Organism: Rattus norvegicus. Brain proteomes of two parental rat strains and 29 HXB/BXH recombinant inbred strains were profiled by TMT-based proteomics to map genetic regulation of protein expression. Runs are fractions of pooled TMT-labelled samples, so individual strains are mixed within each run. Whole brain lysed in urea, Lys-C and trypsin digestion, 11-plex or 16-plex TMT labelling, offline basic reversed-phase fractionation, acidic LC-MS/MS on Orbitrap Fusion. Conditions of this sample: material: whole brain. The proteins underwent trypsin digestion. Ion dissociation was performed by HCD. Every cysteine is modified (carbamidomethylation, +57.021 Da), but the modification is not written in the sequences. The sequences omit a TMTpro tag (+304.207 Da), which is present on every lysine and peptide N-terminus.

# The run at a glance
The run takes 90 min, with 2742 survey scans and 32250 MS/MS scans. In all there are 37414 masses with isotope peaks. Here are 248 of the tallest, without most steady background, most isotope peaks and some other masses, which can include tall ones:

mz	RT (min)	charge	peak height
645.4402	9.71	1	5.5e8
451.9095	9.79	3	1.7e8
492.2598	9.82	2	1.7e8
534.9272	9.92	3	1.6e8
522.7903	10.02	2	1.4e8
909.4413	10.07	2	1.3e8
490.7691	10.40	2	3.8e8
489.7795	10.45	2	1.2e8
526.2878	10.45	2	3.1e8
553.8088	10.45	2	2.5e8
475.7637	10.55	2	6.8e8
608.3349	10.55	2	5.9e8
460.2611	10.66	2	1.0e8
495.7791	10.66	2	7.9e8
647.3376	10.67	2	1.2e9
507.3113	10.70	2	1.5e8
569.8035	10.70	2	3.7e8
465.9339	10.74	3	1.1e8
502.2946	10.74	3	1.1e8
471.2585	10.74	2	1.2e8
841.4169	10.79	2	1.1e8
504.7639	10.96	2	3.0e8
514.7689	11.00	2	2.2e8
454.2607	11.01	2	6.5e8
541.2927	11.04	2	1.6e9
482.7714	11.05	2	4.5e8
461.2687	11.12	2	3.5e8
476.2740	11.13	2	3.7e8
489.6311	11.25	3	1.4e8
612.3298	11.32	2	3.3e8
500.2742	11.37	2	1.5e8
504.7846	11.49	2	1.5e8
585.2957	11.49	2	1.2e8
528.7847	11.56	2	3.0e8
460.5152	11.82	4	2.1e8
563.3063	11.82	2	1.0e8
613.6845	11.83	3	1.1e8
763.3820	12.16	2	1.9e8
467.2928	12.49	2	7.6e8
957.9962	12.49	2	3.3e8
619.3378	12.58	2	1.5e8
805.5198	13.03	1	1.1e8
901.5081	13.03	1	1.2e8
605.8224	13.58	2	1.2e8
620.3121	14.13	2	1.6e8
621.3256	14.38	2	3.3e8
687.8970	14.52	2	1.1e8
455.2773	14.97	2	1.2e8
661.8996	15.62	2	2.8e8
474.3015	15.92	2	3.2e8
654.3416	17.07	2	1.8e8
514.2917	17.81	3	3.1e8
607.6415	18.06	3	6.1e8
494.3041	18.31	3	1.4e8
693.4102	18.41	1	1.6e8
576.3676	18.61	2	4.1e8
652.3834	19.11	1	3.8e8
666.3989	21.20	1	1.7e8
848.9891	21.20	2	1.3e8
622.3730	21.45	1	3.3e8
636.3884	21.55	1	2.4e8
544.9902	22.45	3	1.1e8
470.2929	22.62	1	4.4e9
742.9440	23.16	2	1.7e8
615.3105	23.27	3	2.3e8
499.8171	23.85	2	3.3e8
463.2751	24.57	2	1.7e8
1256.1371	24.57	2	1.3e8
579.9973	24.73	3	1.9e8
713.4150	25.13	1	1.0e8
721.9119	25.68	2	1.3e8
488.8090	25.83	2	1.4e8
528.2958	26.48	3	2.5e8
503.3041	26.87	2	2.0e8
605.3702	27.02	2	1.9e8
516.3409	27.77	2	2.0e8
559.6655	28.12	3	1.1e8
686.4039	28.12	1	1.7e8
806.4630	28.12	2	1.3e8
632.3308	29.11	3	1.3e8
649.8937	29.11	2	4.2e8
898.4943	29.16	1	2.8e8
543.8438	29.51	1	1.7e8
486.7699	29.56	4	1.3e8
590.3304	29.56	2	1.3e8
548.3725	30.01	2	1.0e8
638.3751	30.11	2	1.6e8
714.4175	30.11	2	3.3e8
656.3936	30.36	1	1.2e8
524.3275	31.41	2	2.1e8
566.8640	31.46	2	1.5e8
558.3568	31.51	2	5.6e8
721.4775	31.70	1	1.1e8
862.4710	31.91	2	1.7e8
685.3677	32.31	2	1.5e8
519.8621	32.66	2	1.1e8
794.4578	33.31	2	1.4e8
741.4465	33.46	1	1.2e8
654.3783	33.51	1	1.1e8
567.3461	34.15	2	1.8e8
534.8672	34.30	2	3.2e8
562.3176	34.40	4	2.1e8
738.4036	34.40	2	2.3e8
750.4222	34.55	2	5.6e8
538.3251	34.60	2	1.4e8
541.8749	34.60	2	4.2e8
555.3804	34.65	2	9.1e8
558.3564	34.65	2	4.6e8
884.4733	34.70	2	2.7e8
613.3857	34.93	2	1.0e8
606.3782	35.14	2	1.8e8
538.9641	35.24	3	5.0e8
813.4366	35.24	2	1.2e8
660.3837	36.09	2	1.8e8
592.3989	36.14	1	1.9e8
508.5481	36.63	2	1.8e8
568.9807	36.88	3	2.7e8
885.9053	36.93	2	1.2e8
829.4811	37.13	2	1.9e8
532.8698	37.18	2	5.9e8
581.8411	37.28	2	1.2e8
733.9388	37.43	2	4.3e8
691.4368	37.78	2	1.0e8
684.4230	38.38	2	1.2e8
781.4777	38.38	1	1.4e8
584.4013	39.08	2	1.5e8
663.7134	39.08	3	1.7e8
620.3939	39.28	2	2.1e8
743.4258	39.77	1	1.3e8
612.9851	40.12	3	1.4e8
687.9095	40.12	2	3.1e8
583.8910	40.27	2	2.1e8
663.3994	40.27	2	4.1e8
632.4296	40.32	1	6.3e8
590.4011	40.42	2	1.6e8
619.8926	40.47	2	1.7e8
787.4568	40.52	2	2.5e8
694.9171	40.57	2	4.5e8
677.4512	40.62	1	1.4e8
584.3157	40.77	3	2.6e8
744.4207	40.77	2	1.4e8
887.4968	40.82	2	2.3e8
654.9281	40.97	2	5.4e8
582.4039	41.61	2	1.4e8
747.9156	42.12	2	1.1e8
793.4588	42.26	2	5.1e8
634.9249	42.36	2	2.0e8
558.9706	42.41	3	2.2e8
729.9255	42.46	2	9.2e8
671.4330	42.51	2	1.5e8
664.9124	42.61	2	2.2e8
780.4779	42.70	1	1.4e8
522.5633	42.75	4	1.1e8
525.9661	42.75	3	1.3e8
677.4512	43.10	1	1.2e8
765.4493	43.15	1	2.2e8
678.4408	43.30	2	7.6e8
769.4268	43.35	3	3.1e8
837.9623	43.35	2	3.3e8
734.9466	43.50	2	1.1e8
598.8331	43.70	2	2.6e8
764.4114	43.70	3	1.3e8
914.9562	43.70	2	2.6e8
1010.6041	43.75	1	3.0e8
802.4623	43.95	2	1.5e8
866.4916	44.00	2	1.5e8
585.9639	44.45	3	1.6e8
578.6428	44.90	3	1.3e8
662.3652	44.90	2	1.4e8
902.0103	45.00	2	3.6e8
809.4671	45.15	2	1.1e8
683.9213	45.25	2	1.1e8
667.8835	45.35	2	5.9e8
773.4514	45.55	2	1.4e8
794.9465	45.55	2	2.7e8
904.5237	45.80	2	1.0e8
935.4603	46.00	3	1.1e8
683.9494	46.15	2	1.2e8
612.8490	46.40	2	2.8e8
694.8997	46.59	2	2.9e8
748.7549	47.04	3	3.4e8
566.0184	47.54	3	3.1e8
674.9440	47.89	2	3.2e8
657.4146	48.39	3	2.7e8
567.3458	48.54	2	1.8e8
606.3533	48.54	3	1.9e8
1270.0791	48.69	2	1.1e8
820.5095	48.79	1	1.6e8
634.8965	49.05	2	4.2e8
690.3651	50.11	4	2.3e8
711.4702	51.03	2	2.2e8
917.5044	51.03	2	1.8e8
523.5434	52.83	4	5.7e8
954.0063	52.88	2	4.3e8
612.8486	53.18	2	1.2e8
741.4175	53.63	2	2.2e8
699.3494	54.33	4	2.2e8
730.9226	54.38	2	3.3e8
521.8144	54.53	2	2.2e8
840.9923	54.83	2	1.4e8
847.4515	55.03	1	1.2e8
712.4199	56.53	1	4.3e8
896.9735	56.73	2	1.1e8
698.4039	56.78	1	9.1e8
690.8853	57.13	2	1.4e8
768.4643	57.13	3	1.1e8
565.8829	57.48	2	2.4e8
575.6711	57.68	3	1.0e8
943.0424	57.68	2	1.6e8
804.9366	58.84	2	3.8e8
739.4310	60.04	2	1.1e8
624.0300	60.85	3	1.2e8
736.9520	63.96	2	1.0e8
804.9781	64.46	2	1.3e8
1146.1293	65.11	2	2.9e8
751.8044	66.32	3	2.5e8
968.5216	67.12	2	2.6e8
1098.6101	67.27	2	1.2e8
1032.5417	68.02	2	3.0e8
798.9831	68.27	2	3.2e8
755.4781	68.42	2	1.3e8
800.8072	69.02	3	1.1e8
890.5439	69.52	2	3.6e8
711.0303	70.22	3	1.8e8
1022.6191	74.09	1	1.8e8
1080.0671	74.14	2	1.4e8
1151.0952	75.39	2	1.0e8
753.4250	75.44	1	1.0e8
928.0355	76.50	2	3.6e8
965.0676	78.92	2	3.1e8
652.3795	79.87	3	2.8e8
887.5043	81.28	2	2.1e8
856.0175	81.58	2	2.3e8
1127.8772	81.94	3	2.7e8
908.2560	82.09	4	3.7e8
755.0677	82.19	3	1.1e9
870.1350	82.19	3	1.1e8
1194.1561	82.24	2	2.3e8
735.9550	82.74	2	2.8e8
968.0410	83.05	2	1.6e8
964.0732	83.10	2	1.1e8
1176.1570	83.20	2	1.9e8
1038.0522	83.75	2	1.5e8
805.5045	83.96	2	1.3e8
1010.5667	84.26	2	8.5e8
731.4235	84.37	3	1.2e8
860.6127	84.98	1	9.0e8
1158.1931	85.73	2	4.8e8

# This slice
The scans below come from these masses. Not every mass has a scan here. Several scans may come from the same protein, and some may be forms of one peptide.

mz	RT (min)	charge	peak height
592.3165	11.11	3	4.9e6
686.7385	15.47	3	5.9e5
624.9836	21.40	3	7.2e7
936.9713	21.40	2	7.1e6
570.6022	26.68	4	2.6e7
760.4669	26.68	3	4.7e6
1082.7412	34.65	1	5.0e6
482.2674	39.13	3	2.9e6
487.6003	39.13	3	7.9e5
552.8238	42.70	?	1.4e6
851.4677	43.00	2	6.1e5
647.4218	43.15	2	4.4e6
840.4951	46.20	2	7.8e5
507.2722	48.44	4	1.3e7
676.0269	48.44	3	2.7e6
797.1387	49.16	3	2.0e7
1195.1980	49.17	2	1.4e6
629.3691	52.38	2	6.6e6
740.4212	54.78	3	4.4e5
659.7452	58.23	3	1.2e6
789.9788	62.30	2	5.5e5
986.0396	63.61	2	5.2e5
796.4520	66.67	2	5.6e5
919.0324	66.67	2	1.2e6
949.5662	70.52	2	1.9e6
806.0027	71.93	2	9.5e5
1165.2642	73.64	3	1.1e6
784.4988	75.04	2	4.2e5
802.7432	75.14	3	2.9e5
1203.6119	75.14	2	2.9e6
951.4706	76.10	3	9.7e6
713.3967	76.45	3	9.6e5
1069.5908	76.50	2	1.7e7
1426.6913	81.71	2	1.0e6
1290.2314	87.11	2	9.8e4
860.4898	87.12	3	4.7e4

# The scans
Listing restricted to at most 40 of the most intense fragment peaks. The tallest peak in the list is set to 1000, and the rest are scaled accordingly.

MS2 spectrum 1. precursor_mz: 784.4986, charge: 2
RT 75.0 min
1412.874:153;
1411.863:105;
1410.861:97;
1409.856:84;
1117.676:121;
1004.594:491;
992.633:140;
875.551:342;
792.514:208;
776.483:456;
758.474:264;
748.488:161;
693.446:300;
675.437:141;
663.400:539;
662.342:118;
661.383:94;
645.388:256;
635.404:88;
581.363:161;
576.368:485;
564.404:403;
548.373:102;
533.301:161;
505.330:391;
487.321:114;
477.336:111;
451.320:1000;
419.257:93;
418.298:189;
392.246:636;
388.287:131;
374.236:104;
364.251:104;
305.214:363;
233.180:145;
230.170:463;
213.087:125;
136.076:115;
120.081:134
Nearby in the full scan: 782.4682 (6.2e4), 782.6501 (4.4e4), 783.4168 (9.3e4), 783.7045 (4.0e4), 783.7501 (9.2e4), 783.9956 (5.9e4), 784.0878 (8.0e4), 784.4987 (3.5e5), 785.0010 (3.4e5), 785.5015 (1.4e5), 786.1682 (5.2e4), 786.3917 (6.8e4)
Fragment assignments: 451.320 [y1], 564.404 [y2], 693.446 [y3], 792.514 [y4], 992.633 [y6], 392.246 [b1], 505.330 [b2], 576.368 [b3], 663.400 [b4], 776.483 [b5], 875.551 [b6], 1004.594 [b7], 1117.676 [b8], 675.437 [y3-H2O], 487.321 [b2-H2O], 645.388 [b4-H2O], 758.474 [b5-H2O], 364.251 [a1], 477.336 [a2], 548.373 [a3], 635.404 [a4], 748.488 [a5], 305.214 [tag ion]
Rank 1: SLASLVEIK (almost certain)

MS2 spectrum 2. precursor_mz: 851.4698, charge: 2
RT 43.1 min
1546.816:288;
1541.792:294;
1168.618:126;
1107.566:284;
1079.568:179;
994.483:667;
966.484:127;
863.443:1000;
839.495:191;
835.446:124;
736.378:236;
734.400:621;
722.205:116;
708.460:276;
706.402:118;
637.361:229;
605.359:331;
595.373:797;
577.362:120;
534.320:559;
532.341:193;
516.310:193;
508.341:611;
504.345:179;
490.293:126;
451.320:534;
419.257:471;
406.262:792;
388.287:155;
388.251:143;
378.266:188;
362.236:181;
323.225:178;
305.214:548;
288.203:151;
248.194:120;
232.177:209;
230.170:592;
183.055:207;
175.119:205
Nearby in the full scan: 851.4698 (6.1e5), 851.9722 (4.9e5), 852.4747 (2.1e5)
Fragment assignments: 451.320 [y1], 508.341 [y2], 595.373 [y3], 708.460 [y4], 839.495 [y5], 1168.618 [y8], 406.262 [b1], 534.320 [b2], 605.359 [b3], 734.400 [b4], 863.443 [b5], 994.483 [b6], 1107.566 [b7], 1079.568 [y7-H2O], 516.310 [b2-H2O], 378.266 [a1], 577.362 [a3], 706.402 [a4], 835.446 [a5], 966.484 [a6], 305.214 [tag ion]
Rank 1: TQAEEMLSGK (almost certain)

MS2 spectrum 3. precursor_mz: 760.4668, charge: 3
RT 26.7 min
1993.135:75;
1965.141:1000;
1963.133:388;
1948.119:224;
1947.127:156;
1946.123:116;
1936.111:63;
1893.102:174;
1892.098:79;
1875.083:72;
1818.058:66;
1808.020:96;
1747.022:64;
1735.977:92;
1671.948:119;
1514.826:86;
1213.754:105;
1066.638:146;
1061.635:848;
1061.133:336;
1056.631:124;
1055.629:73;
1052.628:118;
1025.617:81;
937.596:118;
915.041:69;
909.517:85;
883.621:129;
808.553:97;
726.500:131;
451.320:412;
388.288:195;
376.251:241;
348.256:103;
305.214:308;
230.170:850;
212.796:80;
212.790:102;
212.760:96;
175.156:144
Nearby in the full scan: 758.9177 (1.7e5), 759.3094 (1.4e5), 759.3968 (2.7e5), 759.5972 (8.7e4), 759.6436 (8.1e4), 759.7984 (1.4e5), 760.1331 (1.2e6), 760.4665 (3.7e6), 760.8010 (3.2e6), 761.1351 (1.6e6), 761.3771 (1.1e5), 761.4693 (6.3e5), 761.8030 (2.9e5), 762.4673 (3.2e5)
Fragment assignments: 451.320 [y1], 883.621 [y2], 1213.754 [y5], 376.251 [b1], 808.553 [b2], 937.596 [b3], 1066.638 [b4], 915.041 [b8²⁺], 348.256 [a1], 305.214 [tag ion]
Rank 1: AKEEGSWKK (almost certain)

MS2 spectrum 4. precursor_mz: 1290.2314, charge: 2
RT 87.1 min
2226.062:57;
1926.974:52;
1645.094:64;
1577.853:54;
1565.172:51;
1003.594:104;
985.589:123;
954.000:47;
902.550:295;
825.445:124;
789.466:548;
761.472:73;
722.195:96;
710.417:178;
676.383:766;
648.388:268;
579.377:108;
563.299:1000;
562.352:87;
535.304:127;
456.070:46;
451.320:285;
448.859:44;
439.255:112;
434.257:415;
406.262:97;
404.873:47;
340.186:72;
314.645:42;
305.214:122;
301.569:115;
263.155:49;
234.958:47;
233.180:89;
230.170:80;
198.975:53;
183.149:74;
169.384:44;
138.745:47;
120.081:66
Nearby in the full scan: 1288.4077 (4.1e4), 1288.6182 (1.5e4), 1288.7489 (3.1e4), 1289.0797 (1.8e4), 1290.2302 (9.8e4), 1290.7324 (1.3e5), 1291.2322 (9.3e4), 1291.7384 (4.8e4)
Fragment assignments: 451.320 [y1], 579.377 [y2], 710.417 [y3], 825.445 [y4], 434.257 [b1], 563.299 [b2], 676.383 [b3], 789.466 [b4], 902.550 [b5], 1003.594 [b6], 562.352 [y2-NH3], 985.589 [b6-H2O], 406.262 [a1], 535.304 [a2], 648.388 [a3], 761.472 [a4], 340.186 [internal PIE], 439.255 [internal PIEV], 305.214 [tag ion]
Rank 1: EEIILTPIEVAIEDMQK (almost certain)

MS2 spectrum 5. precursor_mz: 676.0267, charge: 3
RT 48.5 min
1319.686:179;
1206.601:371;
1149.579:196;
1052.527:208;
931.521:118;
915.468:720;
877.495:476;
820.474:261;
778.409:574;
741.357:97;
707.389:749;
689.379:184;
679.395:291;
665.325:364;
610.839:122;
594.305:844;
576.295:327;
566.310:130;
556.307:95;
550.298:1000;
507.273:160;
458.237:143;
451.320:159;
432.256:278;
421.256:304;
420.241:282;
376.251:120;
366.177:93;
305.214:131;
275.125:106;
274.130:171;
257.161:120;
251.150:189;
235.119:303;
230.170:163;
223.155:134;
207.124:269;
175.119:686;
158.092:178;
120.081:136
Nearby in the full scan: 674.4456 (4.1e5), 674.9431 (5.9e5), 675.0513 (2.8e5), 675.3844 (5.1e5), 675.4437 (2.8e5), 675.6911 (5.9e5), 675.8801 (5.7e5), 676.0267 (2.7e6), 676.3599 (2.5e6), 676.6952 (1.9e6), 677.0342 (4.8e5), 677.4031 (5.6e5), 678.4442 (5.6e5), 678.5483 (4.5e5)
Fragment assignments: 175.119 [y1], 421.256 [y3], 550.298 [y4], 665.325 [y5], 778.409 [y6], 915.468 [y7], 458.237 [y7²⁺], 1052.527 [y8], 1149.579 [y9], 1206.601 [y10], 1319.686 [y11], 420.241 [b1], 507.273 [b2], 594.305 [b3], 707.389 [b4], 820.474 [b5], 877.495 [b6], 556.307 [b8²⁺], 158.092 [y1-NH3], 257.161 [y2-NH3], 576.295 [b3-H2O], 689.379 [b4-H2O], 566.310 [a3], 679.395 [a4], 207.124 [internal PH-CO], 223.155 [internal HL-CO], 235.119 [internal PH], 251.150 [internal HL], 275.125 [internal HH], 366.177 [internal HLD], 120.081 [Imm-F], 305.214 [tag ion]
Rank 1: DSSILGPHHLDEFVR (almost certain)

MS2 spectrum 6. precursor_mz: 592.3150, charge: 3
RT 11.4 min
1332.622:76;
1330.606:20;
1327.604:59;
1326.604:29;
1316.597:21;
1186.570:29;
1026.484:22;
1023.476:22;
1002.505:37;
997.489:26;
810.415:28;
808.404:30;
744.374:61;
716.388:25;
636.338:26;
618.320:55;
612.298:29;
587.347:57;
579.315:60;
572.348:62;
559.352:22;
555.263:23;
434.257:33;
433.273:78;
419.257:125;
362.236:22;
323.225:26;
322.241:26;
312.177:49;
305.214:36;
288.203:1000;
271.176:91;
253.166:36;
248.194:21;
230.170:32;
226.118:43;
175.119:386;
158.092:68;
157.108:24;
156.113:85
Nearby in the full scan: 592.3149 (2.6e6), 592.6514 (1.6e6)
Fragment assignments: 175.119 [y1], 288.203 [y2], 618.320 [y5], 1186.570 [y10], 433.273 [b1], 579.315 [b7²⁺], 636.338 [b8²⁺], 744.374 [b10²⁺], 157.108 [y1-H2O], 158.092 [y1-NH3], 271.176 [y2-NH3], 572.348 [b2-NH3], 226.118 [internal PQ], 305.214 [tag ion]
Rank 1: QRPQVEDNTDIR (almost certain)

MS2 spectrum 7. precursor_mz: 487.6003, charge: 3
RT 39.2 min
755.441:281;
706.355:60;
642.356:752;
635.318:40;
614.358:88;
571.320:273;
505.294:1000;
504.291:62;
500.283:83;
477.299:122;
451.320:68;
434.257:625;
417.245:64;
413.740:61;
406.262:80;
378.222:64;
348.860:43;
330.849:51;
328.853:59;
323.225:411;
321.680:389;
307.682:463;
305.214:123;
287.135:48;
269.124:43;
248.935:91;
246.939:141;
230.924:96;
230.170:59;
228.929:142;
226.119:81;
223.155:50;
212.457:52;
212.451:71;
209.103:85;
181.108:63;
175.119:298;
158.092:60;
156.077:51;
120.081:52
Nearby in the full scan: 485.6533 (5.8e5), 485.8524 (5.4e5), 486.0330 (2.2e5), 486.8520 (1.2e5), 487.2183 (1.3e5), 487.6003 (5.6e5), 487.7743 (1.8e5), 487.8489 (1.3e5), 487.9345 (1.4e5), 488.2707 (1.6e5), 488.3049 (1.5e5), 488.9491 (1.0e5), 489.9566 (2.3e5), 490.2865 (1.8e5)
Fragment assignments: 175.119 [y1], 417.245 [y3], 635.318 [y5], 706.355 [y6], 434.257 [b1], 505.294 [b2], 642.356 [b3], 321.680 [b3²⁺], 755.441 [b4], 378.222 [b4²⁺], 413.740 [b5²⁺], 158.092 [y1-NH3], 287.135 [y2-NH3], 500.283 [y4-CH4SO], 571.320 [y5-CH4SO], 406.262 [a1], 477.299 [a2], 614.358 [a3], 181.108 [internal AH-CO], 209.103 [internal AH], 305.214 [tag ion]
Rank 1: EAHLAAM(ox)LER (almost certain)

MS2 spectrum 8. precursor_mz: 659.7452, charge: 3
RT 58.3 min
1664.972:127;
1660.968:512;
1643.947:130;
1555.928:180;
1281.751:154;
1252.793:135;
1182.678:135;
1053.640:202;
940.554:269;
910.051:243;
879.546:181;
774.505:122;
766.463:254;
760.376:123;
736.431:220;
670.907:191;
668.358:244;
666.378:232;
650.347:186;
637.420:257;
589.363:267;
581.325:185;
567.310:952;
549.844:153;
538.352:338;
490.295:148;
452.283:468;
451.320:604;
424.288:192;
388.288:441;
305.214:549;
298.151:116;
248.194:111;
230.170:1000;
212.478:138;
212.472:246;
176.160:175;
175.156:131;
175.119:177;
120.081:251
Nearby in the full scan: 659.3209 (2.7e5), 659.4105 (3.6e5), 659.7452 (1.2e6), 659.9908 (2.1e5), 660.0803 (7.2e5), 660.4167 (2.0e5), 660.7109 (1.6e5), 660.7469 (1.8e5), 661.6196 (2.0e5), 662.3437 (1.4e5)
Fragment assignments: 538.352 [y2], 637.420 [y3], 766.463 [y4], 879.546 [y5], 452.283 [b1], 567.310 [b2], 666.378 [b3], 549.844 [b4²⁺], 670.907 [b6²⁺], 424.288 [a1], 774.505 [internal VKIE], 120.081 [Imm-F], 305.214 [tag ion]
Rank 1: FDVKIEVKS (almost certain)

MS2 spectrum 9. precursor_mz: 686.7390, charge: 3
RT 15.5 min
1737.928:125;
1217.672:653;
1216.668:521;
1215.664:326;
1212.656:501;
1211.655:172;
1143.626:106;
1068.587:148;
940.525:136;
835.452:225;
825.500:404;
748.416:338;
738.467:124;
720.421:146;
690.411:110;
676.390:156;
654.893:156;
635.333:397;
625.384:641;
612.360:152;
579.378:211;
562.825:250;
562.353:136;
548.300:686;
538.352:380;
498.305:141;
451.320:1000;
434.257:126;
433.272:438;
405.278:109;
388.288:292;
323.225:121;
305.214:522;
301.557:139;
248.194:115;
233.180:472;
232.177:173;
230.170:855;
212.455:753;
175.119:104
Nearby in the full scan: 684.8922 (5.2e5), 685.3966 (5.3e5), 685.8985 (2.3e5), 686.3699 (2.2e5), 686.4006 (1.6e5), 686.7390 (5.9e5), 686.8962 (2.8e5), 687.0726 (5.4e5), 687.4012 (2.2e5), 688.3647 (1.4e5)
Fragment assignments: 451.320 [y1], 579.378 [y2], 498.305 [b3²⁺], 562.825 [b4²⁺], 612.360 [b5²⁺], 676.390 [b6²⁺], 562.353 [y2-NH3], 690.411 [y3-NH3], 305.214 [tag ion]
Rank 1: KEEEVQQQK (highly likely)

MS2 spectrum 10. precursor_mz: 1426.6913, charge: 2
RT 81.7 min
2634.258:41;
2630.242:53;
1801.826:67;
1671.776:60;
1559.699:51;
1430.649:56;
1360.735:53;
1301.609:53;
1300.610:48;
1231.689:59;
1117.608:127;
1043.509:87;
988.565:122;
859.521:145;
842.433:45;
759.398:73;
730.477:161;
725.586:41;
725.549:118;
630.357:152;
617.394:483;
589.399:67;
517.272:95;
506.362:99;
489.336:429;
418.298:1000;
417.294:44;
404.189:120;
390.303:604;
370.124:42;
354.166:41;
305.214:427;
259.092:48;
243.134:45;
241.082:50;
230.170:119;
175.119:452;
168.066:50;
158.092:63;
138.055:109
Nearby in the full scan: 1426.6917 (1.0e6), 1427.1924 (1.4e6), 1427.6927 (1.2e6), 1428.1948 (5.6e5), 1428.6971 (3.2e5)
Fragment assignments: 175.119 [y1], 404.189 [y3], 517.272 [y4], 630.357 [y5], 759.398 [y6], 418.298 [b1], 489.336 [b2], 617.394 [b3], 730.477 [b4], 859.521 [b5], 988.565 [b6], 1117.608 [b7], 158.092 [y1-NH3], 842.433 [y7-CH4SO], 1043.509 [y9-CH4SO], 1300.610 [y11-CH4SO], 1671.776 [y14-CH4SO], 390.303 [a1], 589.399 [a3], 241.082 [internal EE-H2O], 243.134 [internal LE], 259.092 [internal EE], 305.214 [tag ion], 1301.609 [y11-CH4SO M+1]
Rank 1: IAQLEEELEEEQSNM(ox)ELLNDR (almost certain)

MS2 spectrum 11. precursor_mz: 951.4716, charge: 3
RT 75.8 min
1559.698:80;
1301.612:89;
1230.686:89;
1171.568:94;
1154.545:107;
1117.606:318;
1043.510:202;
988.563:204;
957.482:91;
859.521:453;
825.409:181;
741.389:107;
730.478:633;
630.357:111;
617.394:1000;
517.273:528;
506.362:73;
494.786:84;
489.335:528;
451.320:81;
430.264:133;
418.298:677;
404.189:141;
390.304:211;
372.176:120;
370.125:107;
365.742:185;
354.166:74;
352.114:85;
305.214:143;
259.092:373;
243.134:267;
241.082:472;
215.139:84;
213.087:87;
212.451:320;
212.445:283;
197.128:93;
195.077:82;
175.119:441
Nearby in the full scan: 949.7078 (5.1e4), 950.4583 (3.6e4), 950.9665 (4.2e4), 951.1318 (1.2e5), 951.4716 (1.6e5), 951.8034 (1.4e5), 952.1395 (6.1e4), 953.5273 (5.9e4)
Same neutral mass as scan 10, in a different charge state, but 6 min earlier. Recurring here: scan 10's b4, b5, b6, b7, y1, y3, y4 and y5.
Fragment assignments: 175.119 [y1], 404.189 [y3], 517.273 [y4], 630.357 [y5], 418.298 [b1], 489.335 [b2], 617.394 [b3], 730.478 [b4], 859.521 [b5], 988.563 [b6], 1117.606 [b7], 1230.686 [b8], 741.389 [y6-H2O], 1043.510 [y9-CH4SO], 1171.568 [y10-CH4SO], 390.304 [a1], 215.139 [internal LE-CO], 241.082 [internal EE-H2O], 243.134 [internal LE], 259.092 [internal EE], 354.166 [internal LEE-H2O], 372.176 [internal LEE], 305.214 [tag ion]
Rank 1: IAQLEEELEEEQSNM(ox)ELLNDR (highly likely)

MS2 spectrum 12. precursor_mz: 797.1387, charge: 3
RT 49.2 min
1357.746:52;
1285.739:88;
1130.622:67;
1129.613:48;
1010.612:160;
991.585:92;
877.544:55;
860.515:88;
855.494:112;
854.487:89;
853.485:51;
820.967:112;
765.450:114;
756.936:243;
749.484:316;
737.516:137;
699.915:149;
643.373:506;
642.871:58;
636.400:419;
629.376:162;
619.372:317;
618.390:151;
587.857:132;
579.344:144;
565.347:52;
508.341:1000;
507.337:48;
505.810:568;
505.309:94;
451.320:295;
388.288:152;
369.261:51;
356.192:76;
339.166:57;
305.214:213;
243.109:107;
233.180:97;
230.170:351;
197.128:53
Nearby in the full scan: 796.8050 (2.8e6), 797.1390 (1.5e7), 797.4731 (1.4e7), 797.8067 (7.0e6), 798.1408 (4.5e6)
Fragment assignments: 451.320 [y1], 508.341 [y2], 636.400 [y3], 749.484 [y4], 877.544 [y5], 991.585 [y6], 737.516 [b1], 369.261 [b1²⁺], 1010.612 [b4], 505.810 [b4²⁺], 579.344 [b5²⁺], 1285.739 [b6], 643.373 [b6²⁺], 699.915 [b7²⁺], 756.936 [b8²⁺], 820.967 [b9²⁺], 618.390 [y3-H2O], 619.372 [y3-NH3], 860.515 [y5-NH3], 243.109 [internal NQ], 356.192 [internal QLN], 305.214 [tag ion]
Rank 1: KGTDFQLNQLQGK (almost certain)

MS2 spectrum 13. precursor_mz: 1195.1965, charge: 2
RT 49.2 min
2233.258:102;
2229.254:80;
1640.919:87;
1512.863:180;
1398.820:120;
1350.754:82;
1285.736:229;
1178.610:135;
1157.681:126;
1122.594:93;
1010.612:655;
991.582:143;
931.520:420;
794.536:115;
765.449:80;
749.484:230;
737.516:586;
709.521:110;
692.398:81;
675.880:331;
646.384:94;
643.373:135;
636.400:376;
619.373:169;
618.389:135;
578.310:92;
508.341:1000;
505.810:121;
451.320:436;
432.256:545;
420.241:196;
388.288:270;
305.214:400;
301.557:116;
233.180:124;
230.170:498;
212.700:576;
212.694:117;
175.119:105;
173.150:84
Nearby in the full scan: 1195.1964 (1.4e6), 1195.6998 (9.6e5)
Same neutral mass as scan 12, in a different charge state and at about the same time. The peaks in common include scan 12's b4, b6, b6²⁺, y1, y2, y3, y4 and y6.
Fragment assignments: 451.320 [y1], 508.341 [y2], 636.400 [y3], 749.484 [y4], 991.582 [y6], 737.516 [b1], 794.536 [b2], 1010.612 [b4], 1157.681 [b5], 1285.736 [b6], 643.373 [b6²⁺], 1398.820 [b7], 1512.863 [b8], 1640.919 [b9], 618.389 [y3-H2O], 619.373 [y3-NH3], 709.521 [a1], 305.214 [tag ion]
Rank 1: KGTDFQLNQLQGK (highly likely)

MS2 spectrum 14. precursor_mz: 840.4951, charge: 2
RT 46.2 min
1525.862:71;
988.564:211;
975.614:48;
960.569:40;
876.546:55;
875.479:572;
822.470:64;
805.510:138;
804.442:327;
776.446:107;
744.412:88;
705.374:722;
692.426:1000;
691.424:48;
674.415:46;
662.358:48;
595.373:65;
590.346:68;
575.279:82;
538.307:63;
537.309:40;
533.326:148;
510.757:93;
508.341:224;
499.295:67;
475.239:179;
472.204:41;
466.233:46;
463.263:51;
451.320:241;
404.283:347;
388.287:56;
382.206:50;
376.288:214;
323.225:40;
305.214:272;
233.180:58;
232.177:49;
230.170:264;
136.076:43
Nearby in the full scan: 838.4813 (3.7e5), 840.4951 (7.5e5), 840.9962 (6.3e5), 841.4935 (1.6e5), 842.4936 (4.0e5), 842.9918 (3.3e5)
Fragment assignments: 451.320 [y1], 508.341 [y2], 595.373 [y3], 692.426 [y4], 805.510 [y5], 876.546 [y6], 975.614 [y7], 404.283 [b1], 533.326 [b2], 590.346 [b3], 705.374 [b4], 804.442 [b5], 875.479 [b6], 988.564 [b7], 674.415 [y4-H2O], 537.309 [y8-NH3²⁺], 376.288 [a1], 776.446 [a5], 960.569 [a7], 305.214 [tag ion]
Rank 1: VEGDVALPSGK (almost certain)

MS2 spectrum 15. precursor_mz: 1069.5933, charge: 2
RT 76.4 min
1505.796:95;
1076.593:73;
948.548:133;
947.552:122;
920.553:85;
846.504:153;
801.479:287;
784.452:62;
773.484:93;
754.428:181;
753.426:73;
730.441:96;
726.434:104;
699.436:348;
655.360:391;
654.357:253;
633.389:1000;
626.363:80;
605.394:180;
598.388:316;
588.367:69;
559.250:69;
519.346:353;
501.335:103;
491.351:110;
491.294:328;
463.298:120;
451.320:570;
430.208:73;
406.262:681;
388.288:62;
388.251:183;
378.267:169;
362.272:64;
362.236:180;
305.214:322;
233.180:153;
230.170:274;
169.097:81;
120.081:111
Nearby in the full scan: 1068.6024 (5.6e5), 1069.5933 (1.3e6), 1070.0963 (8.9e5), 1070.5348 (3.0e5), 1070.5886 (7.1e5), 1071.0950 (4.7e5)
Fragment assignments: 451.320 [y1], 598.388 [y2], 699.436 [y3], 846.504 [y4], 947.552 [y5], 1076.593 [y6], 1505.796 [y10], 406.262 [b1], 519.346 [b2], 633.389 [b3], 730.441 [b4], 801.479 [b5], 948.548 [b6], 501.335 [b2-H2O], 784.452 [b5-NH3], 378.267 [a1], 491.351 [a2], 605.394 [a3], 773.484 [a5], 920.553 [a6], 169.097 [internal PA], 430.208 [internal NPAF], 559.250 [internal PAFNE], 120.081 [Imm-F], 305.214 [tag ion]
Rank 1: TLNPAFNETFTFK (almost certain)

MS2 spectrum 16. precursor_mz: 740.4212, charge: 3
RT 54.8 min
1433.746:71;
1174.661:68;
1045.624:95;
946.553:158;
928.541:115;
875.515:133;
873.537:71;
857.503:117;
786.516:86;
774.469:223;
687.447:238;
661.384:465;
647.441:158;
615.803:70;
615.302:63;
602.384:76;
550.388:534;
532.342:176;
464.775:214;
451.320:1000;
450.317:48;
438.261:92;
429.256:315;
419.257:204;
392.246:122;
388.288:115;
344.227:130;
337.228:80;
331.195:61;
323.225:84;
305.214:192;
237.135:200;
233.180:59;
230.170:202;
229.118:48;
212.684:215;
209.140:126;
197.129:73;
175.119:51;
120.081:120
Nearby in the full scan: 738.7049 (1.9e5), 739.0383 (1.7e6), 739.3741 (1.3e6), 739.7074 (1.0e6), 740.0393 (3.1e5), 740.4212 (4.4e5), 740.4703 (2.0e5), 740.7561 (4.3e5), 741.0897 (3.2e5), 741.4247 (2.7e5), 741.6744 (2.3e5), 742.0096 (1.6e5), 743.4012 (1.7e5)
Fragment assignments: 451.320 [y1], 550.388 [y2], 687.447 [y3], 344.227 [y3²⁺], 786.516 [y4], 419.257 [b1], 532.342 [b2], 661.384 [b3], 774.469 [b4], 875.515 [b5], 946.553 [b6], 1045.624 [b7], 1174.661 [b8], 1433.746 [b11], 857.503 [b5-H2O], 928.541 [b6-H2O], 209.140 [internal VH-CO], 229.118 [internal VE], 237.135 [internal VH], 305.214 [tag ion]
Rank 1: NLELTAVEGSDVHVK (almost certain)

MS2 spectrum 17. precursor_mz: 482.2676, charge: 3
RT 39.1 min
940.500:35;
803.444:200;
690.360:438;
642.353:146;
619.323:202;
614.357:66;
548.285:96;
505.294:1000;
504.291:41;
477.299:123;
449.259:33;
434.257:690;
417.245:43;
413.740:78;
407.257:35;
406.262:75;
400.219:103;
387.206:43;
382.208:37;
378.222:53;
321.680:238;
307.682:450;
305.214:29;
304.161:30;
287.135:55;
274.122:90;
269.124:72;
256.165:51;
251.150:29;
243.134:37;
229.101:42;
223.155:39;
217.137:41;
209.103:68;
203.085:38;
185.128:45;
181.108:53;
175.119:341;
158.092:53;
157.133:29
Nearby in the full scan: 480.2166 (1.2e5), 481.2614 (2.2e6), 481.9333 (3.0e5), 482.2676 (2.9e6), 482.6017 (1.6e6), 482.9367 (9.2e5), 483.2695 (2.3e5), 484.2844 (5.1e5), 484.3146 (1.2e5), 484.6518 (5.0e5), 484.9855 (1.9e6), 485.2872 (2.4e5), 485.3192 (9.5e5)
Relative to scan 7, the neutral mass is about 16.00 Da lighter. Recurring here: that scan's b1, b2, b3, b3²⁺, b4²⁺, b5²⁺, y1 and y3. Moved by the same mass: that scan's y5 to 619.323, y6 to 690.360.
Fragment assignments: 175.119 [y1], 304.161 [y2], 417.245 [y3], 548.285 [y4], 619.323 [y5], 690.360 [y6], 803.444 [y7], 940.500 [y8], 434.257 [b1], 505.294 [b2], 642.353 [b3], 321.680 [b3²⁺], 378.222 [b4²⁺], 413.740 [b5²⁺], 449.259 [b6²⁺], 158.092 [y1-NH3], 287.135 [y2-NH3], 400.219 [y3-NH3], 406.262 [a1], 477.299 [a2], 614.357 [a3], 157.133 [internal LA-CO], 181.108 [internal AH-CO], 185.128 [internal LA], 203.085 [internal AM], 209.103 [internal AH], 223.155 [internal HL-CO], 243.134 [internal LE], 251.150 [internal HL], 256.165 [internal LAA], 274.122 [internal AAM], 387.206 [internal LAAM], 305.214 [tag ion]
Rank 1: EAHLAAMLER (almost certain)

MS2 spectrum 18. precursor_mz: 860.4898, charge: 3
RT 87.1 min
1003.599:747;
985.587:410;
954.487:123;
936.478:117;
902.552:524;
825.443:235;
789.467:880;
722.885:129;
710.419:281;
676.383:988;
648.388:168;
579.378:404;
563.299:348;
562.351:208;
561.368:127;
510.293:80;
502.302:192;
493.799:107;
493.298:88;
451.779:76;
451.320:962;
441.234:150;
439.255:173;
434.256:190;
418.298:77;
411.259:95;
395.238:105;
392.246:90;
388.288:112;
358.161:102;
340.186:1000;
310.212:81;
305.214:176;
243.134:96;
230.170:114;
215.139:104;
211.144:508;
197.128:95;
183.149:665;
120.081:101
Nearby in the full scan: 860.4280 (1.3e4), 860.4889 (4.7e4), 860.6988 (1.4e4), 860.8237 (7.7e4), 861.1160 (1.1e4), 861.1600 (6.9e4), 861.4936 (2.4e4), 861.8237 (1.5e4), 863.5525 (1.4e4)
The same neutral mass as scan 4, at another charge and at about the same time. Shared peaks include that scan's b3, b4, b5, b6, y1, y2, y3 and y4.
Fragment assignments: 451.320 [y1], 579.378 [y2], 710.419 [y3], 825.443 [y4], 954.487 [y5], 434.256 [b1], 563.299 [b2], 676.383 [b3], 789.467 [b4], 902.552 [b5], 1003.599 [b6], 561.368 [y2-H2O], 562.351 [y2-NH3], 936.478 [y5-H2O], 985.587 [b6-H2O], 648.388 [a3], 183.149 [internal PI-CO], 197.128 [internal LT-H2O], 211.144 [internal PI], 215.139 [internal LT], 243.134 [internal EI], 340.186 [internal PIE], 358.161 [internal IED], 439.255 [internal PIEV], 441.234 [internal TPIE], 510.293 [internal PIEVA], 305.214 [tag ion]
Rank 1: EEIILTPIEVAIEDMQK (almost certain)

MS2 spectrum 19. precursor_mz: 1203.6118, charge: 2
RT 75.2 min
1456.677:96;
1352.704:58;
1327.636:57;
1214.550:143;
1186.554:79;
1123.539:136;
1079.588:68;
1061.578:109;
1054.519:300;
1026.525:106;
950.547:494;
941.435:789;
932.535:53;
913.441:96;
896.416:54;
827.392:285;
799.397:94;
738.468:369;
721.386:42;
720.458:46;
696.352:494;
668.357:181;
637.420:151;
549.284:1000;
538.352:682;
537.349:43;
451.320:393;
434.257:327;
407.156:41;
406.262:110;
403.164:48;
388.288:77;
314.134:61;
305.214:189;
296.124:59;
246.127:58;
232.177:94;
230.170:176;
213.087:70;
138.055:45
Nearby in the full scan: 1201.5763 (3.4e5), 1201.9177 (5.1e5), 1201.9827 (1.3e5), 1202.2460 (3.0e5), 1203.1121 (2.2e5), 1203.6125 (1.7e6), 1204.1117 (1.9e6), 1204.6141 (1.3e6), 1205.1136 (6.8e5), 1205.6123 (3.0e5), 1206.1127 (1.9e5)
Fragment assignments: 451.320 [y1], 538.352 [y2], 637.420 [y3], 738.468 [y4], 950.547 [y6], 1079.588 [y7], 1352.704 [y9], 434.257 [b1], 549.284 [b2], 696.352 [b3], 827.392 [b4], 941.435 [b5], 1054.519 [b6], 1214.550 [b7], 1327.636 [b8], 1456.677 [b9], 720.458 [y4-H2O], 932.535 [y6-H2O], 1061.578 [y7-H2O], 406.262 [a1], 668.357 [a3], 799.397 [a4], 913.441 [a5], 1026.525 [a6], 1186.554 [a7], 213.087 [internal PD], 296.124 [internal PDT-H2O], 314.134 [internal PDT], 403.164 [internal CIE], 305.214 [tag ion]
Rank 1: EDFMNICIEPDTVSK (almost certain)

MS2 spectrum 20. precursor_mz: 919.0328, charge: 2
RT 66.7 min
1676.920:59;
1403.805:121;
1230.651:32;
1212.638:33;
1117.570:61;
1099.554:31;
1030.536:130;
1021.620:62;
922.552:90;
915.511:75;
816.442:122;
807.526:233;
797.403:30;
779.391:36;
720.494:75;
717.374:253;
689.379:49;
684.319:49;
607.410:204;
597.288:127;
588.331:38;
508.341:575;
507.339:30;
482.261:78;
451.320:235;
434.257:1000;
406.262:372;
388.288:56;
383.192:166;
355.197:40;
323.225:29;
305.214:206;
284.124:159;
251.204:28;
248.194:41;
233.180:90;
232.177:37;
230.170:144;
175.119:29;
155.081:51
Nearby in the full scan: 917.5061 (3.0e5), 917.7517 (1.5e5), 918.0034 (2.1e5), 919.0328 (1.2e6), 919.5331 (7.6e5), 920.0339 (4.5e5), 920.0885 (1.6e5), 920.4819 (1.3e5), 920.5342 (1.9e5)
Fragment assignments: 451.320 [y1], 508.341 [y2], 607.410 [y3], 720.494 [y4], 807.526 [y5], 922.552 [y6], 1021.620 [y7], 1403.805 [y11], 434.257 [b1], 588.331 [b3], 717.374 [b4], 816.442 [b5], 915.511 [b6], 1030.536 [b7], 1117.570 [b8], 1230.651 [b9], 1099.554 [b8-H2O], 1212.638 [b9-H2O], 406.262 [a1], 689.379 [a4], 155.081 [internal PG], 284.124 [internal PGE], 383.192 [internal PGEV], 482.261 [internal PGEVV], 597.288 [internal PGEVVD], 305.214 [tag ion]
Rank 1: EPGEVVDSLVGK (almost certain)

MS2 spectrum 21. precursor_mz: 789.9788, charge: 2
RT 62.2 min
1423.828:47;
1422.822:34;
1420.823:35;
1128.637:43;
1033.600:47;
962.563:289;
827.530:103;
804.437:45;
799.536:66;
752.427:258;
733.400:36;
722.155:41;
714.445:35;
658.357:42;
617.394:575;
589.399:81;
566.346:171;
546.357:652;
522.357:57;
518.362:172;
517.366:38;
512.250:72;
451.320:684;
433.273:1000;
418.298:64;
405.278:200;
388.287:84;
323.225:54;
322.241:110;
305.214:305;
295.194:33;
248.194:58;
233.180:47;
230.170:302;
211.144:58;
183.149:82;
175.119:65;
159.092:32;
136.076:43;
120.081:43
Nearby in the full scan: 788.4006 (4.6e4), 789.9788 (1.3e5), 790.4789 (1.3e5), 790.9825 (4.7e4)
Fragment assignments: 451.320 [y1], 566.346 [y2], 752.427 [y3], 962.563 [y5], 1033.600 [y6], 433.273 [b1], 546.357 [b2], 617.394 [b3], 714.445 [b4], 827.530 [b5], 1128.637 [b7], 405.278 [a1], 518.362 [a2], 589.399 [a3], 799.536 [a5], 183.149 [internal PI-CO], 211.144 [internal PI], 512.250 [internal PIWD], 159.092 [Imm-W], 305.214 [tag ion]
Rank 1: QLAPIWDK (almost certain)

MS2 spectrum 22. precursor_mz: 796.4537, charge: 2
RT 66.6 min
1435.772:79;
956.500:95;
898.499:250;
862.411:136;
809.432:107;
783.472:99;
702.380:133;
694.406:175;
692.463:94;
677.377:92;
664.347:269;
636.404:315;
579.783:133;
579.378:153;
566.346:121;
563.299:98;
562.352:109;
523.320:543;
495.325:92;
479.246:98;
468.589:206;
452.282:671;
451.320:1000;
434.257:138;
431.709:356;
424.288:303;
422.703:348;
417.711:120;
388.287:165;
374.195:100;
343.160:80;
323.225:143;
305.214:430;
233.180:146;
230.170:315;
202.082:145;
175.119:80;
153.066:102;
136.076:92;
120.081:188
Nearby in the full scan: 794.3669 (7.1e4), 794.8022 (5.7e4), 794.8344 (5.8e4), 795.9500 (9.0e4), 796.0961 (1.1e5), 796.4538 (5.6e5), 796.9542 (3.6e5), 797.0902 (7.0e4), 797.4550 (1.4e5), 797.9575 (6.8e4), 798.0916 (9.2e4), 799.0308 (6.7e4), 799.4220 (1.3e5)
Fragment assignments: 451.320 [y1], 566.346 [y2], 694.406 [y3], 809.432 [y4], 956.500 [y5], 452.282 [b1], 523.320 [b2], 636.404 [b3], 783.472 [b4], 898.499 [b5], 677.377 [y3-NH3], 424.288 [a1], 495.325 [a2], 120.081 [Imm-F], 305.214 [tag ion]
Rank 1: FALFDQDK (almost certain)

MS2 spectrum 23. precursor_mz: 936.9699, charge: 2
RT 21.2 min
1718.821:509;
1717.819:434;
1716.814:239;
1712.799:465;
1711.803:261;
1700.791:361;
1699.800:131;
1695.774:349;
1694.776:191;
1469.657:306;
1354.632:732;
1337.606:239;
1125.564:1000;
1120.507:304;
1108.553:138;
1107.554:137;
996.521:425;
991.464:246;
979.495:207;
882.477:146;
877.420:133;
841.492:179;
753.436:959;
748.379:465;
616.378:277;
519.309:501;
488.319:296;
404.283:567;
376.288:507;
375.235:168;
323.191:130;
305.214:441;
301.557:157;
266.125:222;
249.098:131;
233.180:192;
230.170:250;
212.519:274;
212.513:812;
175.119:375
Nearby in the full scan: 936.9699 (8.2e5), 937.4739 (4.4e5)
Fragment assignments: 175.119 [y1], 375.235 [y3], 488.319 [y4], 616.378 [y5], 753.436 [y6], 882.477 [y7], 996.521 [y8], 1125.564 [y9], 1354.632 [y11], 1469.657 [y12], 404.283 [b1], 519.309 [b2], 748.379 [b4], 877.420 [b5], 991.464 [b6], 1120.507 [b7], 979.495 [y8-NH3], 1107.554 [y9-H2O], 1337.606 [y11-NH3], 376.288 [a1], 266.125 [internal HQ], 305.214 [tag ion], 1108.553 [y9-H2O M+1]
Rank 1: VDNDENEHQLSLR (almost certain)

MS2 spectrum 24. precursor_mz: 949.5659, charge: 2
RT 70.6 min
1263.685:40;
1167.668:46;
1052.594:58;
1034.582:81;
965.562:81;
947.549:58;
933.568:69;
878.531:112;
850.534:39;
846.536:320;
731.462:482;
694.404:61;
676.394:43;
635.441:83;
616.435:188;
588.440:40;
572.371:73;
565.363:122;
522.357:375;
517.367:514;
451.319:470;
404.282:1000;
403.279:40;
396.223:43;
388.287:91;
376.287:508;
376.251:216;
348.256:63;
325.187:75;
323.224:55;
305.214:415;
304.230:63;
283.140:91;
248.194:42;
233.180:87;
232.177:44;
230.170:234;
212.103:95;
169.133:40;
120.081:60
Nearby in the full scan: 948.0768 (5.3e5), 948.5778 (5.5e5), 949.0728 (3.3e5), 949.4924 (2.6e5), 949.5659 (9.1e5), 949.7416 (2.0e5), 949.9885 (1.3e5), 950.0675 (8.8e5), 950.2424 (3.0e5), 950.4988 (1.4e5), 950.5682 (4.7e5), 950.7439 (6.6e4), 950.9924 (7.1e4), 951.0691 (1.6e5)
Fragment assignments: 451.319 [y1], 522.357 [y2], 635.441 [y3], 846.536 [y5], 933.568 [y6], 1167.668 [y8], 404.282 [b1], 517.367 [b2], 616.435 [b3], 731.462 [b4], 878.531 [b5], 965.562 [b6], 1052.594 [b7], 1263.685 [b9], 947.549 [b6-H2O], 1034.582 [b7-H2O], 376.287 [a1], 588.440 [a3], 850.534 [a5], 212.103 [internal PN], 325.187 [internal PNI], 396.223 [internal PNIA], 120.081 [Imm-F], 305.214 [tag ion]
Rank 1: VIVDFSSPNIAK (almost certain)

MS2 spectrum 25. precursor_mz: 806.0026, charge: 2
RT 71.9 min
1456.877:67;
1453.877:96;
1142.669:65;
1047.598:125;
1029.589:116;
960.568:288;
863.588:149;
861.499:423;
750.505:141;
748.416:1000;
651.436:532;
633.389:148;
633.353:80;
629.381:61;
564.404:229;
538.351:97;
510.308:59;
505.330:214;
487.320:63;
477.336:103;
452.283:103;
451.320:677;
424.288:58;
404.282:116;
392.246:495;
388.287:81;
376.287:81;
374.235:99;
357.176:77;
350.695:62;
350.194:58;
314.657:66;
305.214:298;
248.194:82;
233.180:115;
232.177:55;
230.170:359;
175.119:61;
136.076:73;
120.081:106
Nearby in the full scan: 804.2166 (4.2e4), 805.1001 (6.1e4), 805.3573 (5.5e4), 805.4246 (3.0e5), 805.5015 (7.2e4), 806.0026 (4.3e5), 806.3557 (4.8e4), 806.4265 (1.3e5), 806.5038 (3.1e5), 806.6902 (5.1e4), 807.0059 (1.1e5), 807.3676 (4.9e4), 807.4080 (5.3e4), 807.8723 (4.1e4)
Fragment assignments: 451.320 [y1], 564.404 [y2], 651.436 [y3], 750.505 [y4], 863.588 [y5], 392.246 [b1], 505.330 [b2], 633.389 [b3], 748.416 [b4], 861.499 [b5], 960.568 [b6], 1047.598 [b7], 487.320 [b2-H2O], 1029.589 [b7-H2O], 1142.669 [b8-H2O], 477.336 [a2], 357.176 [internal IQD], 305.214 [tag ion]
Rank 1: SIQDLVSLK (almost certain)

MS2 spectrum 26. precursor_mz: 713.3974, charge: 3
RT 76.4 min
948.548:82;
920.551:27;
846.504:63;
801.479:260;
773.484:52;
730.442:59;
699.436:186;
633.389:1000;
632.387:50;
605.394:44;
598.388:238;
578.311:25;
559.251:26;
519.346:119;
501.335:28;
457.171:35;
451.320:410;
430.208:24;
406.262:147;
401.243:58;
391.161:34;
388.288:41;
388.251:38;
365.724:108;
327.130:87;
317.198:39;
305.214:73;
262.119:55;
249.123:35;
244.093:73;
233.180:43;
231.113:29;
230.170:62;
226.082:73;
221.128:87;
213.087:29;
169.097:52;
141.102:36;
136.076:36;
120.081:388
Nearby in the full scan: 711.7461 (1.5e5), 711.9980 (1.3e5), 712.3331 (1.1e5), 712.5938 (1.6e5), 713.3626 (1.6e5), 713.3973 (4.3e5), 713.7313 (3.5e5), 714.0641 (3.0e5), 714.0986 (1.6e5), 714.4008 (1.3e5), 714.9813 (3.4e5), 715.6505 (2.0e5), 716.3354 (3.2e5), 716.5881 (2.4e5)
The same neutral mass as scan 15, at another charge and at about the same time. The peaks in common include that scan's b3, b4, b5, b6, y1, y2, y3 and y4.
Fragment assignments: 451.320 [y1], 598.388 [y2], 699.436 [y3], 846.504 [y4], 578.311 [y12³⁺], 406.262 [b1], 519.346 [b2], 633.389 [b3], 730.442 [b4], 801.479 [b5], 948.548 [b6], 501.335 [b2-H2O], 605.394 [a3], 773.484 [a5], 920.551 [a6], 141.102 [internal PA-CO], 169.097 [internal PA], 221.128 [internal TF-CO], 226.082 [internal NE-H2O], 231.113 [internal TF-H2O], 244.093 [internal NE], 249.123 [internal TF], 262.119 [internal FN], 391.161 [internal FNE], 430.208 [internal NPAF], 559.251 [internal PAFNE], 120.081 [Imm-F], 305.214 [tag ion]
Rank 1: TLNPAFNETFTFK (almost certain)

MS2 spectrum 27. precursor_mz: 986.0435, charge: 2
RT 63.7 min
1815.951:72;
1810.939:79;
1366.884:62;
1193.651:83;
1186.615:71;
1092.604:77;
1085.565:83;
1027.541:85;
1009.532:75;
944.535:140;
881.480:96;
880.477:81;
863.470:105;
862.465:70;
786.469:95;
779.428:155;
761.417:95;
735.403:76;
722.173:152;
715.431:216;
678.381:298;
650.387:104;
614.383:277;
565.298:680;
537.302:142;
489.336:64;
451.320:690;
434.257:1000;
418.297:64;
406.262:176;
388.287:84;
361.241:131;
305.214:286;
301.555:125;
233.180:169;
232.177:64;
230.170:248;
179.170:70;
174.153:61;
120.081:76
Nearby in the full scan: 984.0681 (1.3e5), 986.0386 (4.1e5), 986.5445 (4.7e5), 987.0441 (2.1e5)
Fragment assignments: 451.320 [y1], 614.383 [y2], 715.431 [y3], 786.469 [y4], 944.535 [y6], 434.257 [b1], 565.298 [b2], 678.381 [b3], 779.428 [b4], 880.477 [b5], 1027.541 [b6], 761.417 [b4-H2O], 862.465 [b5-H2O], 1009.532 [b6-H2O], 406.262 [a1], 537.302 [a2], 650.387 [a3], 120.081 [Imm-F], 305.214 [tag ion]
Rank 1: EMLTTFGTATYK (almost certain)

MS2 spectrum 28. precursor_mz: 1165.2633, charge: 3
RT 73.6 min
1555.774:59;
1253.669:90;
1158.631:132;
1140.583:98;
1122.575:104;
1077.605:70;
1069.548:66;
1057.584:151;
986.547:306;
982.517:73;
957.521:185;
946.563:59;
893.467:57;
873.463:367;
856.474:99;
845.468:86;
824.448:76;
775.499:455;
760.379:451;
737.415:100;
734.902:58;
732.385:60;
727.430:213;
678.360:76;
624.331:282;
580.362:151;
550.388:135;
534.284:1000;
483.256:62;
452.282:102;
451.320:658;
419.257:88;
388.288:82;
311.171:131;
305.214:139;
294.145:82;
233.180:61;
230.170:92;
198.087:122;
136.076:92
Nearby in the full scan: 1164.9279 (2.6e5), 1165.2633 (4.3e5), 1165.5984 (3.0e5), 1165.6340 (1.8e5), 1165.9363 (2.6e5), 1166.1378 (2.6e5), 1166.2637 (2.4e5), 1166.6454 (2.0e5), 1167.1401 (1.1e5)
Fragment assignments: 451.320 [y1], 580.362 [y2], 727.430 [y3], 856.474 [y4], 957.521 [y5], 419.257 [b1], 534.284 [b2], 760.379 [b4], 873.463 [b5], 986.547 [b6], 1057.584 [b7], 732.385 [a4], 845.468 [a5], 136.076 [Imm-Y], 305.214 [tag ion]
Rank 1: NDPEILAM(ox)TNLVSAYQNNDITEFEK (highly likely)

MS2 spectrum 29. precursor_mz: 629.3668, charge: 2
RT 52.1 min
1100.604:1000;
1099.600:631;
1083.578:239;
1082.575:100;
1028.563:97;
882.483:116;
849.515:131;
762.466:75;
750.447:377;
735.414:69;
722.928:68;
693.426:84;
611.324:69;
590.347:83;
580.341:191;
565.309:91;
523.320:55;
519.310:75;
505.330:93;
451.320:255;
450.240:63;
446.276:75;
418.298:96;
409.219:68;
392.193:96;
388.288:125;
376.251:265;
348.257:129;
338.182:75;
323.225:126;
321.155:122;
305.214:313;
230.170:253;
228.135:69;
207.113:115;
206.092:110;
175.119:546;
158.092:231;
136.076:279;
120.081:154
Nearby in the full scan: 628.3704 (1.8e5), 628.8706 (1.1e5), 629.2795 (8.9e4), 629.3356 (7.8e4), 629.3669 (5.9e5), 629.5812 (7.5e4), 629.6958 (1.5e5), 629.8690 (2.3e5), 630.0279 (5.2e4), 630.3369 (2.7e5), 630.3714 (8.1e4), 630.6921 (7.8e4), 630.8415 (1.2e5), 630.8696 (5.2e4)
Fragment assignments: 175.119 [y1], 338.182 [y2], 409.219 [y3], 565.309 [y5], 735.414 [y7], 882.483 [y8], 376.251 [b1], 523.320 [b2], 580.341 [b3], 693.426 [b4], 750.447 [b5], 849.515 [b6], 158.092 [y1-NH3], 321.155 [y2-NH3], 392.193 [y3-NH3], 348.257 [a1], 228.135 [internal GLG], 120.081 [Imm-F], 136.076 [Imm-Y], 305.214 [tag ion]
Rank 1: AFGLGVAYR (almost certain)

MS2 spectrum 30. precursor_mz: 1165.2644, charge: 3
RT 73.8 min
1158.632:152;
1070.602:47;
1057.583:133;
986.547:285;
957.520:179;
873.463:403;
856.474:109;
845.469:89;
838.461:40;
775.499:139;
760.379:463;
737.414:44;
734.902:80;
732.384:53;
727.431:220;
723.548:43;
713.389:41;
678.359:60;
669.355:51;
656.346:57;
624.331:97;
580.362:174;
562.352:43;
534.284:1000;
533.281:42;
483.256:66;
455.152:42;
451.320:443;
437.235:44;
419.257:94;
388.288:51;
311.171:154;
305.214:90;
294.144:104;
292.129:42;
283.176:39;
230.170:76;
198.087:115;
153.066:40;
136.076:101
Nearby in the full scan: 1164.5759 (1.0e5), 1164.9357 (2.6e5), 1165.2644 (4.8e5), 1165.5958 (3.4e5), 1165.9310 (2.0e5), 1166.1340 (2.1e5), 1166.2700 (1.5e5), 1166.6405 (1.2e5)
The same precursor as scan 28 and at about the same time. Recurring here: that scan's b5, b6, b7, y1, y2, y3, y4 and y5.
Fragment assignments: 451.320 [y1], 580.362 [y2], 727.431 [y3], 856.474 [y4], 957.520 [y5], 1070.602 [y6], 419.257 [b1], 534.284 [b2], 760.379 [b4], 873.463 [b5], 986.547 [b6], 1057.583 [b7], 562.352 [y2-H2O], 838.461 [y4-H2O], 732.384 [a4], 845.469 [a5], 292.129 [internal YQ], 136.076 [Imm-Y], 305.214 [tag ion]
Rank 1: NDPEILAM(ox)TNLVSAYQNNDITEFEK (almost certain)

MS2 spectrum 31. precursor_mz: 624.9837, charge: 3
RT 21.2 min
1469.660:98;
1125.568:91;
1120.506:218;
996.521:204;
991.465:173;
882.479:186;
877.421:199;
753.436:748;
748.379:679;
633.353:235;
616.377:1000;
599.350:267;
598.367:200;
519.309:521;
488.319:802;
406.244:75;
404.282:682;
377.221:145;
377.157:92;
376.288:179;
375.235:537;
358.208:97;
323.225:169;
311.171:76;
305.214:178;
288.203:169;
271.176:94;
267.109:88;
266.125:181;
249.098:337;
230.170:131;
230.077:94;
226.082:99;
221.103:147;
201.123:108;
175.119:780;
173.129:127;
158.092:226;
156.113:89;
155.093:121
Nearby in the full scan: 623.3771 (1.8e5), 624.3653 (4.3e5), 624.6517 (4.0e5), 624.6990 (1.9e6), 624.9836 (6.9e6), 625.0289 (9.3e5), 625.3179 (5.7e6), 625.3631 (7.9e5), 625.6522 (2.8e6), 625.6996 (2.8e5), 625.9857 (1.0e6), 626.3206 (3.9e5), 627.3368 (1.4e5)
Same neutral mass as scan 23, in a different charge state and at about the same time. Shared peaks include scan 23's y3, y4, y5, y6, y7, y8, y9 and y12.
Fragment assignments: 175.119 [y1], 288.203 [y2], 375.235 [y3], 488.319 [y4], 616.377 [y5], 753.436 [y6], 377.221 [y6²⁺], 882.479 [y7], 996.521 [y8], 1125.568 [y9], 1469.660 [y12], 404.282 [b1], 519.309 [b2], 633.353 [b3], 748.379 [b4], 877.421 [b5], 991.465 [b6], 1120.506 [b7], 158.092 [y1-NH3], 271.176 [y2-NH3], 358.208 [y3-NH3], 598.367 [y5-H2O], 599.350 [y5-NH3], 376.288 [a1], 173.129 [internal LS-CO], 201.123 [internal LS], 230.077 [internal DN], 249.098 [internal EH-H2O], 266.125 [internal HQ], 267.109 [internal EH], 305.214 [tag ion]
Rank 1: VDNDENEHQLSLR (almost certain)

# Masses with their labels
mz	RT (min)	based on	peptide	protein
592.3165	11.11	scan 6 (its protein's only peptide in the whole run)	QRPQVEDNTDIR	Cdh12 (rests on one peptide)
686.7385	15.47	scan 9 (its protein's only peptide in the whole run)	KEEEVQQQK	Faf2 (rests on one peptide)
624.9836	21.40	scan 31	VDNDENEHQLSLR	Npm1
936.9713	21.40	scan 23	VDNDENEHQLSLR	Npm1
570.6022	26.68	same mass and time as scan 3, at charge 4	AKEEGSWKK	Atp1b1
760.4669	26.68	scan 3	AKEEGSWKK	Atp1b1
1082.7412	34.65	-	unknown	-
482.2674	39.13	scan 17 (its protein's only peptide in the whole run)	EAHLAAMLER	Stmn4 (rests on one peptide)
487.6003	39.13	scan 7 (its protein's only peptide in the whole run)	EAHLAAM(ox)LER	Stmn4 (rests on one peptide)
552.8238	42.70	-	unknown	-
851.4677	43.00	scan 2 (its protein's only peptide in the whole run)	TQAEEMLSGK	Pik3r2 (rests on one peptide)
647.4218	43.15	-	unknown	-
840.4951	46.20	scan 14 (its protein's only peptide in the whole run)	VEGDVALPSGK	Ahnak2 (rests on one peptide)
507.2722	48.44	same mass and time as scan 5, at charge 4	DSSILGPHHLDEFVR	Cacna1e
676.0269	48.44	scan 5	DSSILGPHHLDEFVR	Cacna1e
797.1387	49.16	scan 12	KGTDFQLNQLQGK	Tf
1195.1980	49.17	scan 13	KGTDFQLNQLQGK	Tf
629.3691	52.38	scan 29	AFGLGVAYR	Fsd1
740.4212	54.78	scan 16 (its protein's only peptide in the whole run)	NLELTAVEGSDVHVK	Mecr (rests on one peptide)
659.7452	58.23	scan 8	FDVKIEVKS	Atp1b1
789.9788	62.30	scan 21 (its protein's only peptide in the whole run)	QLAPIWDK	P4hb (rests on one peptide)
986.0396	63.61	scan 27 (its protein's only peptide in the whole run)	EMLTTFGTATYK	Ubr2 (rests on one peptide)
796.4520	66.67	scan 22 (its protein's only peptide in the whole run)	FALFDQDK	Cpne2 (rests on one peptide)
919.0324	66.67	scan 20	EPGEVVDSLVGK	Spin1
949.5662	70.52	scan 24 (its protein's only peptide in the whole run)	VIVDFSSPNIAK	Rars1 (rests on one peptide)
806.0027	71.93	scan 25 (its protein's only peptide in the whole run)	SIQDLVSLK	Sec63 (rests on one peptide)
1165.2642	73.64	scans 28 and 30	NDPEILAM(ox)TNLVSAYQNNDITEFEK	Cops2
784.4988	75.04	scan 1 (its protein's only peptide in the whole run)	SLASLVEIK	Kif21b (rests on one peptide)
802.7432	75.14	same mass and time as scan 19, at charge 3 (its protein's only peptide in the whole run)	EDFMNICIEPDTVSK	Agk (rests on one peptide)
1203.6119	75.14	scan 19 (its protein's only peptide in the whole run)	EDFMNICIEPDTVSK	Agk (rests on one peptide)
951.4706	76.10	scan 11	IAQLEEELEEEQSNM(ox)ELLNDR	Myh10
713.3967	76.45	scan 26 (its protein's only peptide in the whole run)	TLNPAFNETFTFK	Syt2 (rests on one peptide)
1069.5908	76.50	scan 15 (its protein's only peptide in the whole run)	TLNPAFNETFTFK	Syt2 (rests on one peptide)
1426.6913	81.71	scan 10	IAQLEEELEEEQSNM(ox)ELLNDR	Myh10
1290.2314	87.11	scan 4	EEIILTPIEVAIEDMQK	Dock7
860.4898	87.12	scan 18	EEIILTPIEVAIEDMQK	Dock7

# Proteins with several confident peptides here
- Scans 3 and 8: 2 peptides of Sodium/potassium-transporting ATPase subunit beta-1 (Atp1b1, P07340). These scans cover residues 6-14 and 296-304 of its 304 residues.